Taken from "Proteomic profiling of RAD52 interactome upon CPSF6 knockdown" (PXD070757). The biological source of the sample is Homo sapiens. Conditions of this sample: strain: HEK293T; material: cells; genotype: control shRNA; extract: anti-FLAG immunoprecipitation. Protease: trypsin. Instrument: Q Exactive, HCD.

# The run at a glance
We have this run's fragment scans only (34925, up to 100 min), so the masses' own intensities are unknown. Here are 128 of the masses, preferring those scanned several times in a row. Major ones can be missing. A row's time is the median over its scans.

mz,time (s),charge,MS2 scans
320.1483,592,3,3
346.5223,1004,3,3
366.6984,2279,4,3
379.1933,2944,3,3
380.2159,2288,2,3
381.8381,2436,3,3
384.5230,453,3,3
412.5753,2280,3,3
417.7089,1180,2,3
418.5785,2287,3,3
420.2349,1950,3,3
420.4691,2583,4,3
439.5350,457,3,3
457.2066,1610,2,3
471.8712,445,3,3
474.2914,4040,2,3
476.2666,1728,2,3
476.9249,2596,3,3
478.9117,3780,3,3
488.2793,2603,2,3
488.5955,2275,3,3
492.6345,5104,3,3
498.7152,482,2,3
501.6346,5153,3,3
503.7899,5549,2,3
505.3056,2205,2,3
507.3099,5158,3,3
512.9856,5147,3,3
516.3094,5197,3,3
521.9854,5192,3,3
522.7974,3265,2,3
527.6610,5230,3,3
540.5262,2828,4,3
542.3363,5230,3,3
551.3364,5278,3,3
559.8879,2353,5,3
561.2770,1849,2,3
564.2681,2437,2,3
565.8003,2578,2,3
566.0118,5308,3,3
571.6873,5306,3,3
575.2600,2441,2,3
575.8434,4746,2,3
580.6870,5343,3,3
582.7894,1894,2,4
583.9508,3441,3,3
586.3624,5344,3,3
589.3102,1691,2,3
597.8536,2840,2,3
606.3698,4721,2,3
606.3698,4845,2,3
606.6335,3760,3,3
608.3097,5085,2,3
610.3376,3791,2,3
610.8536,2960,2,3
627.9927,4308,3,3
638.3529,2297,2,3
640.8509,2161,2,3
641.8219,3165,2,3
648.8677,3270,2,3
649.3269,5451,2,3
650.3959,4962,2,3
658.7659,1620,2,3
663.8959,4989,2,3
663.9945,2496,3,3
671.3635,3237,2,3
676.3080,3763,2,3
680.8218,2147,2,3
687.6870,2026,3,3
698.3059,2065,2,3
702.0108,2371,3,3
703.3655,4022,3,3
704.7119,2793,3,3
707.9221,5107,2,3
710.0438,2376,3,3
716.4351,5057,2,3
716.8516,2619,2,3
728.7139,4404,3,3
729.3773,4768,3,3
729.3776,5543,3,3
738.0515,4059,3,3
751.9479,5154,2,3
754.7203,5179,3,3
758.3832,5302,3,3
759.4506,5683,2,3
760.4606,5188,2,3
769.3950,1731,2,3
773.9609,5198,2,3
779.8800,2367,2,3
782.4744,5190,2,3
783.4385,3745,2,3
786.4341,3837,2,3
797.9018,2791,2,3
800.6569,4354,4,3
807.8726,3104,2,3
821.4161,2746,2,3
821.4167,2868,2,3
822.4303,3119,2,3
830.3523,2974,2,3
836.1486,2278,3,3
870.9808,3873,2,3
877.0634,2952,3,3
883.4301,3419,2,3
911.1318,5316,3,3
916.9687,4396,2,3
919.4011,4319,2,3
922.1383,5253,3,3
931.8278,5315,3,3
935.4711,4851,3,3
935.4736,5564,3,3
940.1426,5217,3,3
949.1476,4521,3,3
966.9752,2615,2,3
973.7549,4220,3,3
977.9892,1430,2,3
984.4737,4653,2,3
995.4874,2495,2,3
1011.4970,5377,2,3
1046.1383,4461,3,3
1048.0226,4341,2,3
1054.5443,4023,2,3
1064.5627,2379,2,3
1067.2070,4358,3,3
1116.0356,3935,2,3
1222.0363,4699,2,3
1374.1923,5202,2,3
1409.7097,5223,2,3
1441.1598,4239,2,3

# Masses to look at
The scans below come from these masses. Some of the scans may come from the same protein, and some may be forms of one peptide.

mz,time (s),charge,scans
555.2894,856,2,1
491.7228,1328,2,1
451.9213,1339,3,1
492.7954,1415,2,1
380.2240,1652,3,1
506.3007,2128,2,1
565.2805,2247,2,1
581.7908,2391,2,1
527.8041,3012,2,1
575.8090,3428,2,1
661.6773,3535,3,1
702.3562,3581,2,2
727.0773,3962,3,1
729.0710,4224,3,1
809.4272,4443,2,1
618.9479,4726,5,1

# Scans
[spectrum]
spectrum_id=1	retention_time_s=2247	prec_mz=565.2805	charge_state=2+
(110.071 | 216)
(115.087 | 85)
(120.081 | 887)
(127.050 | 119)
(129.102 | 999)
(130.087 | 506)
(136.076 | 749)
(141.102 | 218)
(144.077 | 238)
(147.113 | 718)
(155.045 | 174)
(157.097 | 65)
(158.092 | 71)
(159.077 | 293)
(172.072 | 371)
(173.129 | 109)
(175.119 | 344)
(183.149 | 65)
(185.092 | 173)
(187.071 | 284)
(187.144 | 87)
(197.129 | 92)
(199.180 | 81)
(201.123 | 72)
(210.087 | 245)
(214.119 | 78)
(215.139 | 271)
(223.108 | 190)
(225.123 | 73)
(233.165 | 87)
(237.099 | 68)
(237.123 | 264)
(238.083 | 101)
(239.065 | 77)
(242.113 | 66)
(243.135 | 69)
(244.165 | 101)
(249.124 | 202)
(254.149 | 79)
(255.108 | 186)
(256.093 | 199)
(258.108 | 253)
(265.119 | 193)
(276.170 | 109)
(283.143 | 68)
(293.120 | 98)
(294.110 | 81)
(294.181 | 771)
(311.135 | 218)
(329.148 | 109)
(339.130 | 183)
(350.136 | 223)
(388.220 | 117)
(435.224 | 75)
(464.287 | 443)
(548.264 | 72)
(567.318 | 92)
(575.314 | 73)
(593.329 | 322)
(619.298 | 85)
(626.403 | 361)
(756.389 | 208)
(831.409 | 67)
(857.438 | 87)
Possible sequences:
- NGTTYEGIFK, secure
Peak identities: 120.081: imm F, 129.102: y1-H2O, 130.087: y1-NH3, 136.076: imm Y, 144.077: a2, 147.113: y1, 155.045: b2-NH3, 159.077: internal GT, 172.072: b2, 187.071: internal EG, 237.123: internal TY-CO, 255.108: b3-H2O, 256.093: b3-NH3, 265.119: internal TY, 276.170: y2-H2O, 294.181: y2, 350.136: internal YEG, 464.287: y4, 575.314: y5-H2O, 593.329: y5, 756.389: y6, 857.438: y7

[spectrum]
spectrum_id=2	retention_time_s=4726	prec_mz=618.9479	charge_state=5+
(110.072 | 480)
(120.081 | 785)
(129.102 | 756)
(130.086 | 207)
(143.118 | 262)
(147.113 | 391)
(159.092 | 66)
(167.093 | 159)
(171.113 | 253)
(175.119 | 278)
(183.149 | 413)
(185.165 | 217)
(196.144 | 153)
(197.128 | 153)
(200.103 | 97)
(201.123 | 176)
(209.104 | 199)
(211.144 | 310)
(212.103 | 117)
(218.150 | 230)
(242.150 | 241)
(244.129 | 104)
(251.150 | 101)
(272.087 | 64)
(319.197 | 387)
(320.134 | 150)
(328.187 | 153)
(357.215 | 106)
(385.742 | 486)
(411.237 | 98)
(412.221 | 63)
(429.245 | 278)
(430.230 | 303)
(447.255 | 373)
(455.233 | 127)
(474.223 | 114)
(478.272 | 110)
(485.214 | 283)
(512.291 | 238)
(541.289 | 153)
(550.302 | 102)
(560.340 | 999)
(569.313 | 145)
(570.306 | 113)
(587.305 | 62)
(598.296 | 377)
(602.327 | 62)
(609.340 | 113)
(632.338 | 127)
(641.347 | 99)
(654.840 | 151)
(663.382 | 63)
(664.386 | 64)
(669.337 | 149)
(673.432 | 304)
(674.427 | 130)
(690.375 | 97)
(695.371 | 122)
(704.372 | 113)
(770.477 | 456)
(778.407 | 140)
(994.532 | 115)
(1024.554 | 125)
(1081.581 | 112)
Possible sequences:
- VAIEHLDKISDSVLVDIKDTEPLIQTAK, probable
Peak identities: 110.072: imm H, 129.102: y1-H2O, 130.086: y1-NH3, 143.118: a2, 147.113: y1, 171.113: b2, 183.149: internal PL-CO, 201.123: y2-NH3, 211.144: internal PL, 218.150: y2, 242.150: internal IQ, 244.129: internal DK, 251.150: internal HL, 319.197: y3, 328.187: internal LVD, 357.215: internal LDK, 385.742: y7++, 429.245: y4-H2O, 430.230: y4-NH3, 447.255: y4, 550.302: b5, 560.340: y5, 602.327: b11-H2O++, 654.840: b12++, 663.382: b6, 695.371: b13-H2O++, 704.372: b13++, 770.477: y7, 778.407: b7

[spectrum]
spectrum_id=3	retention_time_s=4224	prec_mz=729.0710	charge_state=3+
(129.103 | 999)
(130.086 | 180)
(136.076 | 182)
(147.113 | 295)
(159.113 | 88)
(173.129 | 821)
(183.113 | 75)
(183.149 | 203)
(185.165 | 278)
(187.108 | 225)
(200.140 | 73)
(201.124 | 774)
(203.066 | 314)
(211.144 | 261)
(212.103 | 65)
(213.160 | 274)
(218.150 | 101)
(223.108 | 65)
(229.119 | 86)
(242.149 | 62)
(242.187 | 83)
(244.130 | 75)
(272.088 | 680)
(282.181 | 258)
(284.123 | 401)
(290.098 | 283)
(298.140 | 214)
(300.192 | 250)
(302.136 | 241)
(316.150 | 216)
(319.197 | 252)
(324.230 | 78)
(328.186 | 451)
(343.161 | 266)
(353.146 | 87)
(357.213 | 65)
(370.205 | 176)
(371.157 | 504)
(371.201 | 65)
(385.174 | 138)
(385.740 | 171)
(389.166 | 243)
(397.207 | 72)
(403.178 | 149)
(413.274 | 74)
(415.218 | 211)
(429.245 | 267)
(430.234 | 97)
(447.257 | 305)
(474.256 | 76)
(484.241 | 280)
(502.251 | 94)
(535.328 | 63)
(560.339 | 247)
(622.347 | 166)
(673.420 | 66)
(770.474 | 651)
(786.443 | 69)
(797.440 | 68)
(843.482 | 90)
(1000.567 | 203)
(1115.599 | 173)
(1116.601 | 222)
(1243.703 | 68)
Relative to scan 2, this peptide measures about 905.51 Da lighter. Shared peaks include that scan's y1, y2, y3, y4, y5, y7 and y7++.
Possible sequences:
- ISDSVLVDIKDTEPLIQTAK, secure
Peak identities: 129.103: y1-H2O, 130.086: y1-NH3, 147.113: y1, 159.113: internal SV-CO, 173.129: a2, 183.113: b2-H2O, 183.149: internal PL-CO, 185.165: internal VL-CO, 187.108: internal SV, 200.140: y2-H2O, 201.124: b2, 203.066: internal SD, 211.144: internal PL, 213.160: internal VL, 218.150: y2, 229.119: internal DI, 242.149: internal IQ, 242.187: internal IK, 244.130: internal KD, 272.088: internal SDS-H2O, 282.181: internal SVL-H2O, 284.123: internal DSV-H2O, 290.098: internal SDS, 298.140: b3-H2O, 300.192: internal SVL, 302.136: internal DSV, 316.150: b3, 319.197: y3, 324.230: internal PLI, 328.186: internal LVD, 357.213: internal DIK, 385.174: b4-H2O, 385.740: y7++, 389.166: internal SDSV, 403.178: b4, 415.218: internal DSVL, 429.245: y4-H2O, 430.234: y4-NH3, 447.257: y4, 474.256: a5, 484.241: b5-H2O, 502.251: b5, 560.339: y5, 622.347: y11++, 673.420: y6, 770.474: y7, 1000.567: y9, 1115.599: y10, 1116.601: y10 13C, 1243.703: y11

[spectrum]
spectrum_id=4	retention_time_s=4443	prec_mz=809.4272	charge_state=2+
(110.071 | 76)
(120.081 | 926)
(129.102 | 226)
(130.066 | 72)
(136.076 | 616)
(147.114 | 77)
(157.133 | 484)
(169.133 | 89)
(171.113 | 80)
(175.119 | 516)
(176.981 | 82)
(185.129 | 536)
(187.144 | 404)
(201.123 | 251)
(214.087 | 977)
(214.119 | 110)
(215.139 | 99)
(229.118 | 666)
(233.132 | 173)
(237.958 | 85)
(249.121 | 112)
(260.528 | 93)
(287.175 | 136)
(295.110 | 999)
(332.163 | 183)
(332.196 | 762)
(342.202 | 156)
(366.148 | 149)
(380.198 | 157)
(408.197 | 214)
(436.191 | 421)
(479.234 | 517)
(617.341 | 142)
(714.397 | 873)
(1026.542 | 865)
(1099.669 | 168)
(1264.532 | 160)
Possible sequences:
- AIFM(ox)IPTNPPPTFR, secure
Peak identities: 120.081: imm F, 157.133: a2, 175.119: y1, 185.129: b2, 249.121: internal TF, 295.110: internal FM(ox), 332.196: b3, 408.197: internal IFM(ox), 479.234: b4, 617.341: y5, 714.397: y6, 1026.542: y9

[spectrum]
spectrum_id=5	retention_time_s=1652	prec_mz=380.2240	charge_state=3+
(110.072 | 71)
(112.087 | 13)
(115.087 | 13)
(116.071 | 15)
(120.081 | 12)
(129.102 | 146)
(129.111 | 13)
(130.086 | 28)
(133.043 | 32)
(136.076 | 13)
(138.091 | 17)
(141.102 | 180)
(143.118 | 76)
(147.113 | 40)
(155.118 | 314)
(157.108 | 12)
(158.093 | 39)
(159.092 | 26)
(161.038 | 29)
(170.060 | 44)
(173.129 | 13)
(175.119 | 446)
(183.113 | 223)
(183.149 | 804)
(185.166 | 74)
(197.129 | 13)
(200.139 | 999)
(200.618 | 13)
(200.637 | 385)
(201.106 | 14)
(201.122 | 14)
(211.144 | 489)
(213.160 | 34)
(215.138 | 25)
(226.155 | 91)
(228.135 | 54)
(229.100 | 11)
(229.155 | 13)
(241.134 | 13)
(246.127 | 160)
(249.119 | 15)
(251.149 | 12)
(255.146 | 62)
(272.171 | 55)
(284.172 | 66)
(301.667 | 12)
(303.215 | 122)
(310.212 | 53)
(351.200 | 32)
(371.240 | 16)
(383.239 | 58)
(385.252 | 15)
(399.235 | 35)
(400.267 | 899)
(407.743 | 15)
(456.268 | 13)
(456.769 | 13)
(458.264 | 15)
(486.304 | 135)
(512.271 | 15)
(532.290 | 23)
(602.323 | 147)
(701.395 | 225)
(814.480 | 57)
Possible sequences:
- NIPLVSDPKR, secure
Peak identities: 112.087: imm R-NH3, 157.108: y1-H2O, 158.093: y1-NH3, 175.119: y1, 183.149: internal IP-CO, 185.166: internal LV-CO, 200.139: a2, 200.637: y3++, 211.144: internal IP, 213.160: internal LV, 226.155: internal PK, 228.135: b2, 301.667: y5++, 303.215: y2, 310.212: internal PLV, 351.200: y6++, 383.239: y3-NH3, 400.267: y3, 407.743: y7++, 456.268: y8++, 456.769: y8++ 13C, 512.271: internal PLVSD, 602.323: y5, 701.395: y6, 814.480: y7

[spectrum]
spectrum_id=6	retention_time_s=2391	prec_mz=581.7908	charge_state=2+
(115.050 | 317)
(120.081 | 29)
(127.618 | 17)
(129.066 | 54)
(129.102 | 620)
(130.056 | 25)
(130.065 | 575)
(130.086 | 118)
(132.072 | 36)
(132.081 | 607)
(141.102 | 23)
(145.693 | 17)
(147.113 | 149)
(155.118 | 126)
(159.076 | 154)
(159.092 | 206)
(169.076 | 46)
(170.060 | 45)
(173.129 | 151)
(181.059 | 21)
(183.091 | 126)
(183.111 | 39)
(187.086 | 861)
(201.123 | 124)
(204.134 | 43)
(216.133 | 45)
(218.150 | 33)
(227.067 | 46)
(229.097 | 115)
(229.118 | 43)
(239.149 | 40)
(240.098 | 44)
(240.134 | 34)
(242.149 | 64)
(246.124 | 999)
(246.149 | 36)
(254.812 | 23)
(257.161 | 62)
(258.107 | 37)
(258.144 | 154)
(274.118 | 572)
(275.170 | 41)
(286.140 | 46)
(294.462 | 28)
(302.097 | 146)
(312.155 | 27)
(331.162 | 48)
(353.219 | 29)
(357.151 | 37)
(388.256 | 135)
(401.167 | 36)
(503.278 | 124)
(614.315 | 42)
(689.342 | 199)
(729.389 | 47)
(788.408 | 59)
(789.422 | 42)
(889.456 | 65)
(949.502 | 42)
Possible sequences:
- SWTVE(cam)DLQK, favoured
Peak identities: 129.102: y1-H2O, 130.086: y1-NH3, 147.113: y1, 159.092: imm W, 246.124: a2, 257.161: y2-H2O, 258.144: y2-NH3, 274.118: b2, 275.170: y2, 357.151: b3-H2O, 388.256: y3, 401.167: internal VE(cam)D, 503.278: y4, 689.342: y5, 788.408: y6, 889.456: y7

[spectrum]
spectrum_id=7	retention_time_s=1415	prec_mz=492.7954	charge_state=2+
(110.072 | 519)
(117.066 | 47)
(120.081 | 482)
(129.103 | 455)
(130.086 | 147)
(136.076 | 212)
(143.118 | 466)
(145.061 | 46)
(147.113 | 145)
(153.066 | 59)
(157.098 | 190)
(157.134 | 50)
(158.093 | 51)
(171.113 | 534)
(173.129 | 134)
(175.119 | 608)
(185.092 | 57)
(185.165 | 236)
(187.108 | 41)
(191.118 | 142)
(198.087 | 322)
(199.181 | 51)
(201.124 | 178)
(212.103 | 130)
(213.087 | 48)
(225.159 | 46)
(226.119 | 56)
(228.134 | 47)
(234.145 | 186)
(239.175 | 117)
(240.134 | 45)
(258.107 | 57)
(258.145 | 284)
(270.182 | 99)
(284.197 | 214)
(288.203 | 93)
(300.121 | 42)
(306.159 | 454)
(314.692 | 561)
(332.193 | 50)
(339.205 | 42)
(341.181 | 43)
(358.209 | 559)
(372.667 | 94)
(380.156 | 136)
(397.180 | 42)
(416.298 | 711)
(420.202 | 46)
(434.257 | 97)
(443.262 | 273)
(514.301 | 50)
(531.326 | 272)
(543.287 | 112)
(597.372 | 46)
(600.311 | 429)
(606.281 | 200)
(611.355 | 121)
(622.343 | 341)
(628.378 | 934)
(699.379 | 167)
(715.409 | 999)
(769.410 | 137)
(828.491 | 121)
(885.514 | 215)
Possible sequences:
- VGISPDKLR, secure
Peak identities: 129.103: a2, 143.118: internal GI-CO, 157.098: b2, 158.093: y1-NH3, 171.113: internal GI, 173.129: internal IS-CO, 175.119: y1, 185.092: internal SP, 201.124: internal IS, 213.087: internal PD, 240.134: internal GIS-H2O, 258.145: internal GIS, 270.182: b3, 288.203: y2, 300.121: internal SPD, 314.692: y5++, 339.205: b4-H2O, 341.181: internal PDK, 358.209: y6++, 416.298: y3, 434.257: y8-H2O++, 443.262: y8++, 514.301: y4-NH3, 531.326: y4, 611.355: y5-NH3, 628.378: y5, 715.409: y6, 828.491: y7, 885.514: y8

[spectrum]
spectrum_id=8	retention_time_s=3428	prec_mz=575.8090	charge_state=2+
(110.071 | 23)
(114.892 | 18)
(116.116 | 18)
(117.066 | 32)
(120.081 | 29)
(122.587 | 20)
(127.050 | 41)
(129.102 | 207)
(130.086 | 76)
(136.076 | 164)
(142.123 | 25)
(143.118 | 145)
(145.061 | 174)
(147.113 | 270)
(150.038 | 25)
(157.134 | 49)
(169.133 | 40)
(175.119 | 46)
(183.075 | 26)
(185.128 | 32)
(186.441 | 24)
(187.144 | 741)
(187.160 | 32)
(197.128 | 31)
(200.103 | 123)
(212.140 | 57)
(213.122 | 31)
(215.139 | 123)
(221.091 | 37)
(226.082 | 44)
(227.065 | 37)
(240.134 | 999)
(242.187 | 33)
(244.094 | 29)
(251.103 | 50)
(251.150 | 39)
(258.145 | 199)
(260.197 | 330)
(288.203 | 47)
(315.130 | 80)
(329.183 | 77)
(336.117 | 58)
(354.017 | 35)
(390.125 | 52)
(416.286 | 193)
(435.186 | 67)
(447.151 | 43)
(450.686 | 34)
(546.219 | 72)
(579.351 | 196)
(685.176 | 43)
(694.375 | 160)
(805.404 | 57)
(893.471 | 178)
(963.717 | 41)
Possible sequences:
- (carb)-TIAQDYGVLK, probable
Peak identities: 117.066: a1, 129.102: y1-H2O, 130.086: y1-NH3, 136.076: imm Y, 145.061: b1, 147.113: y1, 157.134: internal IA-CO, 185.128: internal IA, 200.103: internal AQ, 221.091: internal YG, 240.134: b2-H2O, 242.187: y2-H2O, 244.094: internal QD, 258.145: b2, 260.197: y2, 315.130: internal AQD, 329.183: b3, 336.117: internal DYG, 416.286: y4, 435.186: internal DYGV, 579.351: y5, 694.375: y6, 805.404: y7-NH3, 893.471: y8

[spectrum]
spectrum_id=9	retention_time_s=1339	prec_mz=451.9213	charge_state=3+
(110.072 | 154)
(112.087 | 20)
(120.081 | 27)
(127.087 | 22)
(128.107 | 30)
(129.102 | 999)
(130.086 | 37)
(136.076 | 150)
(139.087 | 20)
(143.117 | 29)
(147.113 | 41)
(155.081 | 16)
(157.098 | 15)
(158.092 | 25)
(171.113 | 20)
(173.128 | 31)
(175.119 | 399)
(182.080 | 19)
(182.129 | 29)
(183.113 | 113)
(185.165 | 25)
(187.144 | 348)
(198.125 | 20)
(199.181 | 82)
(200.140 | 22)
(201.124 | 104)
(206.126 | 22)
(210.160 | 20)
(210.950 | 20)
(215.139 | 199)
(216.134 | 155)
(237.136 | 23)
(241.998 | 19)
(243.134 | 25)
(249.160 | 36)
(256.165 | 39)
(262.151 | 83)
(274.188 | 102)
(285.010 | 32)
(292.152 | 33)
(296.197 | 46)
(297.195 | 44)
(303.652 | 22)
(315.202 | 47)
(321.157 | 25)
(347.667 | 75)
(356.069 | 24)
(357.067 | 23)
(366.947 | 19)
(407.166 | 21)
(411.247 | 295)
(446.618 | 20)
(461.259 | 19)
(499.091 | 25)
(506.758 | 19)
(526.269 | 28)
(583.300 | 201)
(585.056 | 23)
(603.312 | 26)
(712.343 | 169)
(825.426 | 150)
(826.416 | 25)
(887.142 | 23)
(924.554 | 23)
Possible sequences:
- SKVTLLEGDHVR, secure
Peak identities: 110.072: imm H, 112.087: imm R-NH3, 158.092: y1-NH3, 175.119: y1, 198.125: b2-H2O, 206.126: y3++, 216.134: b2, 256.165: b5-H2O++, 274.188: y2, 292.152: y5++, 297.195: b3-H2O, 315.202: b3, 347.667: y6-H2O++, 411.247: y3, 526.269: y4, 583.300: y5, 712.343: y6, 825.426: y7

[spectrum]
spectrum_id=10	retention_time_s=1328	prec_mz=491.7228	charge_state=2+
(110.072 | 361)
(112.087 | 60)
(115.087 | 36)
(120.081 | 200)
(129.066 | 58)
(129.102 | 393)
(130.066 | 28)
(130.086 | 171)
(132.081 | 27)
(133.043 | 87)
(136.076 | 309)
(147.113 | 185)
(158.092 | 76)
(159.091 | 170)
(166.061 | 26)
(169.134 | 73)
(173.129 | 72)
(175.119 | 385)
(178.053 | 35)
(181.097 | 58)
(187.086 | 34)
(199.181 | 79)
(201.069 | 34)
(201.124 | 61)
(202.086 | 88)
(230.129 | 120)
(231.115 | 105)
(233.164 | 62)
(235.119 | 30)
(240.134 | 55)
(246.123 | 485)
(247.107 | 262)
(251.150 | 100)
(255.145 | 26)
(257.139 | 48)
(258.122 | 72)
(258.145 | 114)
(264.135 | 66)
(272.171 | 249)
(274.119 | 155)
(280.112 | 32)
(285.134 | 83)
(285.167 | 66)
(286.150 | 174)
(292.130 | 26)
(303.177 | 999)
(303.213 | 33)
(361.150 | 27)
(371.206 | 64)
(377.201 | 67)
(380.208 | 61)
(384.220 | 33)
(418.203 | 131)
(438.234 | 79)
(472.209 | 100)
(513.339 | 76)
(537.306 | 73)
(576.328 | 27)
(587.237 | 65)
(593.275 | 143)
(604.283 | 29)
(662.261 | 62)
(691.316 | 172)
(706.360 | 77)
Possible sequences:
- QYSWDQR, secure
Peak identities: 112.087: imm R-NH3, 136.076: imm Y, 158.092: y1-NH3, 159.091: imm W, 175.119: y1, 264.135: a2, 274.119: b2-H2O, 285.167: y2-H2O, 286.150: y2-NH3, 292.130: b2, 303.177: y2, 361.150: b3-H2O, 418.203: y3, 604.283: y4, 662.261: b5-H2O, 691.316: y5

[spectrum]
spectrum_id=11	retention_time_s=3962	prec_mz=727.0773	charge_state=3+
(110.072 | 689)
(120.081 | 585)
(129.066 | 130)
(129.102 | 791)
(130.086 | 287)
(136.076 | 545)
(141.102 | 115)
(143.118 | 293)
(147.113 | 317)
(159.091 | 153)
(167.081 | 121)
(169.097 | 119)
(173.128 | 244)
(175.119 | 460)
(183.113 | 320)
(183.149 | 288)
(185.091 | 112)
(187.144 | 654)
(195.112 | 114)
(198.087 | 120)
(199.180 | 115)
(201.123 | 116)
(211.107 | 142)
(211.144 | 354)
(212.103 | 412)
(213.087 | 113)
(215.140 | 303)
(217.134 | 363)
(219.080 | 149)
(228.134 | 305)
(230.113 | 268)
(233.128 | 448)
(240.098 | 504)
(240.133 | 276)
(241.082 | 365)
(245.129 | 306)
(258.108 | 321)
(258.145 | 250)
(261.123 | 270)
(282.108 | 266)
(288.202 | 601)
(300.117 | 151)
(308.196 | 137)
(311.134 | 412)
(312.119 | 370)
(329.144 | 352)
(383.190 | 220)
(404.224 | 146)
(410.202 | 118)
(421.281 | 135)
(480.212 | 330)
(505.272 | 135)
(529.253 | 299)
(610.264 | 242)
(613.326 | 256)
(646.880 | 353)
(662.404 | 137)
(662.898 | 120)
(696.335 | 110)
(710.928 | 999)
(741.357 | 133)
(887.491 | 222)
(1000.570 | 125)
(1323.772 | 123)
Possible sequences:
- QEAVSMIPPLLLNVRPHHK, probable
Peak identities: 110.072: imm H, 129.102: y1-H2O, 130.086: y1-NH3, 147.113: y1, 230.113: a2, 240.098: b2-H2O, 240.133: internal AVS-H2O, 241.082: b2-NH3, 258.108: b2, 258.145: internal AVS, 308.196: internal IPP, 311.134: b3-H2O, 312.119: b3-NH3, 329.144: b3, 410.202: b4-H2O, 421.281: internal IPPL, 662.404: y11++, 710.928: y12++, 741.357: b7-H2O, 887.491: y7, 1000.570: y8

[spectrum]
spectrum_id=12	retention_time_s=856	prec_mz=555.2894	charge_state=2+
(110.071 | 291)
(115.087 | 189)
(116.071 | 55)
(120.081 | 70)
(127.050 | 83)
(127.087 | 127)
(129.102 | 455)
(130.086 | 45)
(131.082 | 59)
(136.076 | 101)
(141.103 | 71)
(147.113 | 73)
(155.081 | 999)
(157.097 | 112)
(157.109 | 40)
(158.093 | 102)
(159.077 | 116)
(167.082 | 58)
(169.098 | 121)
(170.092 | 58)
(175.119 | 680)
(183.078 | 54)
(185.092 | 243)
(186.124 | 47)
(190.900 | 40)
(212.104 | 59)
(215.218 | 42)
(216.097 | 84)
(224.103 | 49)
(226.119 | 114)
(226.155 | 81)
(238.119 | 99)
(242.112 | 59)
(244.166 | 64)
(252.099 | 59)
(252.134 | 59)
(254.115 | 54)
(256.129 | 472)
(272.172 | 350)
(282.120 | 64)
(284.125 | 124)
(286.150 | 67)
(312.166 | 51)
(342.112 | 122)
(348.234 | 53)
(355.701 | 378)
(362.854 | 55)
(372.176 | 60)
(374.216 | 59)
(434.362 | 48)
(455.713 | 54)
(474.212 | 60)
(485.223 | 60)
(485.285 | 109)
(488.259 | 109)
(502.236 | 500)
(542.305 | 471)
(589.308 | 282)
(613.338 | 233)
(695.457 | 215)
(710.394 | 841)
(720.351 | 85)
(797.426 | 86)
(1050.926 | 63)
Possible sequences:
- TGGPSPAGPAAAR, secure
Peak identities: 131.082: a2, 157.109: y1-H2O, 158.093: y1-NH3, 159.077: b2, 175.119: y1, 212.104: internal GGP, 216.097: b3, 224.103: internal GPS-H2O, 226.119: internal PAG, 238.119: internal SPA-H2O, 242.112: internal GPS, 256.129: internal SPA, 355.701: y8++, 485.285: y5, 542.305: y6, 613.338: y7, 710.394: y8, 797.426: y9

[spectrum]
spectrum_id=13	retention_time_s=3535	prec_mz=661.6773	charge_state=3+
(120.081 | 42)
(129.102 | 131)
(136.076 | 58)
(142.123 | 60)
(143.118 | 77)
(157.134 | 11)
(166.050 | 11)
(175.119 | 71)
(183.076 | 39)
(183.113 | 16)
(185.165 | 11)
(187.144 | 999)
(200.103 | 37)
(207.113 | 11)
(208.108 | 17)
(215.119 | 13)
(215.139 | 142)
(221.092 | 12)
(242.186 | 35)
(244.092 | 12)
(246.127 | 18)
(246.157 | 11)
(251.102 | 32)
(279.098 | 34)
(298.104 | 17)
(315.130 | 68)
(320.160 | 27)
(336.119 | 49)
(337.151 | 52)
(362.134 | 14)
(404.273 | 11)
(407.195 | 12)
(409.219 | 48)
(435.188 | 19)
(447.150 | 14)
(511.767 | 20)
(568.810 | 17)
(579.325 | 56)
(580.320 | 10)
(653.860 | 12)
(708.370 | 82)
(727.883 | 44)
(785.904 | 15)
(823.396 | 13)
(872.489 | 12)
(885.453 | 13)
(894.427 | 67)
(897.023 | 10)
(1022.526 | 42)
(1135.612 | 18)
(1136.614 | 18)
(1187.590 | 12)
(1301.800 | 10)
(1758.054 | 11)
Possible sequences:
- TIAQDYGVLKADEGISFR, secure
Peak identities: 120.081: imm F, 136.076: imm Y, 175.119: y1, 187.144: a2, 200.103: internal AQ, 215.139: b2, 221.092: internal YG, 242.186: internal LK, 244.092: internal QD, 251.102: internal DY-CO, 279.098: internal DY, 315.130: internal AQD, 320.160: internal YGV, 336.119: internal DYG, 409.219: y3, 435.188: internal DYGV, 511.767: y9++, 579.325: y5, 708.370: y6, 727.883: y13++, 823.396: y7, 894.427: y8, 1022.526: y9, 1135.612: y10, 1136.614: y10 13C

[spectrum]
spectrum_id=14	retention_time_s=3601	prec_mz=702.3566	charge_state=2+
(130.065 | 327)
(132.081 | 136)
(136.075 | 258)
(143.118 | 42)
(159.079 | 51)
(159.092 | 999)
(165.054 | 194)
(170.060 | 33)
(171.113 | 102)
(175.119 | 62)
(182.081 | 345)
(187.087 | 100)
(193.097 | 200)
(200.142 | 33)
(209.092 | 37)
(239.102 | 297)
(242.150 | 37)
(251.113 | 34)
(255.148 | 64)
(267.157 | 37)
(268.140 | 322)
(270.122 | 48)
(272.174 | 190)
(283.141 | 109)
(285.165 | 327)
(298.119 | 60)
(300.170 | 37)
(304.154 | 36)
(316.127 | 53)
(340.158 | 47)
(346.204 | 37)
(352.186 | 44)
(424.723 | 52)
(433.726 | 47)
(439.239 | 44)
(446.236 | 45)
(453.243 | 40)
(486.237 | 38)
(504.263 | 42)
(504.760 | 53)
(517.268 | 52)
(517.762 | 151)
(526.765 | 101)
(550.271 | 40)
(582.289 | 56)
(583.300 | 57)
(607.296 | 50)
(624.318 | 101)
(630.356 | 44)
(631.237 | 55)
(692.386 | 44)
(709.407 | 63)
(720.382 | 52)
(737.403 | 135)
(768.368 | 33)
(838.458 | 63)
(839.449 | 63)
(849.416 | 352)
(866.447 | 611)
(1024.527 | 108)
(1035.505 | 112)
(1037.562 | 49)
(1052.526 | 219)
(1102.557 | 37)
Possible sequences:
- WLGTPIEEM(ox)RR, probable
Peak identities: 159.092: imm W, 175.119: y1, 272.174: a2, 300.170: b2, 607.296: y4, 849.416: y6

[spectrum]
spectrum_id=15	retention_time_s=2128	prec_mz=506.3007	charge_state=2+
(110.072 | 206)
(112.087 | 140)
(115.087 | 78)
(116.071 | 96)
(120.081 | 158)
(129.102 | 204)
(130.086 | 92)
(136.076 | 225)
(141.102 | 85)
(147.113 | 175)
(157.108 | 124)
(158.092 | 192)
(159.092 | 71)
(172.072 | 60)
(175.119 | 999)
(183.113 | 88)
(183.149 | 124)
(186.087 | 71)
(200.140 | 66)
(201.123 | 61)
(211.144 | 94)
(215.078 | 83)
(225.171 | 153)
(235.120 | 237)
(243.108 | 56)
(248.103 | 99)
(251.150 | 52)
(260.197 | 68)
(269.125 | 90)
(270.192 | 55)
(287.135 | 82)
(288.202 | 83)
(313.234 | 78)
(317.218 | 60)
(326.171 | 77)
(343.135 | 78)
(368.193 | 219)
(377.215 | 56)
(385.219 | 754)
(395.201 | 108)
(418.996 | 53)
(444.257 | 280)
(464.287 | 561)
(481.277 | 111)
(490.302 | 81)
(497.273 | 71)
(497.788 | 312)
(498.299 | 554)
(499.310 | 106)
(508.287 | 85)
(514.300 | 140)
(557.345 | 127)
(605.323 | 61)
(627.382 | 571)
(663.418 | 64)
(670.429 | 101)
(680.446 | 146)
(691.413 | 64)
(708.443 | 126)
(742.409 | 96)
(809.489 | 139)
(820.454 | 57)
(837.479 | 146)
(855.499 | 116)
Possible sequences:
- RLDLPIER, secure
Peak identities: 112.087: imm R-NH3, 157.108: y1-H2O, 158.092: y1-NH3, 175.119: y1, 183.149: internal LP-CO, 211.144: internal LP, 270.192: b2, 287.135: y2-NH3, 326.171: internal DLP, 368.193: b3-NH3, 385.219: b3, 481.277: b4-NH3, 497.273: y4-NH3, 497.788: parent-NH3++, 498.299: b4, 514.300: y4, 627.382: y5, 680.446: a6, 691.413: b6-NH3, 708.443: b6, 742.409: y6, 809.489: a7, 820.454: b7-NH3, 837.479: b7, 855.499: y7

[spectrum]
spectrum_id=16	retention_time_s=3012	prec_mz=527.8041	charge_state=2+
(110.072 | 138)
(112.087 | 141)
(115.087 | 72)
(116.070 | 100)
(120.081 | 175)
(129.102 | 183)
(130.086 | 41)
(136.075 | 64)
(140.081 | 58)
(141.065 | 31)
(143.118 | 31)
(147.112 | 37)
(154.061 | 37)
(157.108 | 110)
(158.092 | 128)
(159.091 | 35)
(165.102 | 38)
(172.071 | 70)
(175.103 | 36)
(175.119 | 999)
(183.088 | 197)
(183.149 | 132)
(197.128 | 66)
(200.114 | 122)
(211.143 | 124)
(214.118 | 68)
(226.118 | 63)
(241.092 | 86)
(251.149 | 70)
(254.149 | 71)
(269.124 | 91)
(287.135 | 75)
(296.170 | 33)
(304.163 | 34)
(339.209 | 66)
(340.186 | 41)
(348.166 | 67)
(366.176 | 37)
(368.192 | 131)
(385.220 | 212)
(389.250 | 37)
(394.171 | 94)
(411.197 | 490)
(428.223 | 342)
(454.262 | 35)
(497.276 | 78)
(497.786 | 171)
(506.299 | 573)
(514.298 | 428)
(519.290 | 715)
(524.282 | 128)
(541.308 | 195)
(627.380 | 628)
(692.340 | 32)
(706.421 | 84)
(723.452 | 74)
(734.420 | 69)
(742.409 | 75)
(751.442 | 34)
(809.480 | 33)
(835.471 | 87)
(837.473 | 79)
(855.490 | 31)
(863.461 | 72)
Relative to scan 15, the neutral mass is about 43.01 Da heavier. Recurring here: that scan's y1, y4, y5, y6 and y7. Shifted by that mass: scan 15's b3 to 428.223, b4 to 541.308, b6 to 751.442.
Possible sequences:
- (carb)-RLDLPIER, probable
Peak identities: 112.087: imm R-NH3, 157.108: y1-H2O, 158.092: y1-NH3, 175.119: y1, 183.149: internal LP-CO, 200.114: b1, 211.143: internal LP, 287.135: y2-NH3, 296.170: b2-NH3, 304.163: y2, 340.186: internal PIE, 411.197: b3-NH3, 428.223: b3, 497.276: y4-NH3, 514.298: y4, 519.290: parent-NH3++, 524.282: b4-NH3, 541.308: b4, 627.380: y5, 723.452: a6, 734.420: b6-NH3, 742.409: y6, 751.442: b6, 837.473: y7-H2O, 855.490: y7, 863.461: b7-NH3

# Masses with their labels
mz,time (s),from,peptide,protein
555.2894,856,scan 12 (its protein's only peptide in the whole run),TGGPSPAGPAAAR,IRX5 (rests on one peptide)
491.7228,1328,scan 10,QYSWDQR,RP2
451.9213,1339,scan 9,SKVTLLEGDHVR,CSDE1
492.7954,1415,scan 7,VGISPDKLR,GARS1
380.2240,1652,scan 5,NIPLVSDPKR,PRDX1
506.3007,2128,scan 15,RLDLPIER,CTPS1
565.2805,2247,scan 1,NGTTYEGIFK,ATXN2L
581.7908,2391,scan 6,SWTVE(cam)DLQK (uncertain),"STK4, if the peptide is right"
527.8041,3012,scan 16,(carb)-RLDLPIER,CTPS1
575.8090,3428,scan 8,(carb)-TIAQDYGVLK,PRDX1
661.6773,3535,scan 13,TIAQDYGVLKADEGISFR,PRDX1
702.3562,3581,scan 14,WLGTPIEEM(ox)RR,PARG
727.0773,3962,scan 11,QEAVSMIPPLLLNVRPHHK,NSUN2
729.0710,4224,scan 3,ISDSVLVDIKDTEPLIQTAK,CCT5
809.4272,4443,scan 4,AIFM(ox)IPTNPPPTFR,STK4 (or a close relative)
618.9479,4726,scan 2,VAIEHLDKISDSVLVDIKDTEPLIQTAK,CCT5

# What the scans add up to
- Scans 2 and 3: 2 peptides of T-complex protein 1 subunit epsilon (CCT5, P48643). These scans cover residues 143-170 of its 541 residues.
- Scans 5, 8 and 13: 3 peptides of Peroxiredoxin-1 (PRDX1, Q06830). These scans cover residues 101-128 of its 199 residues.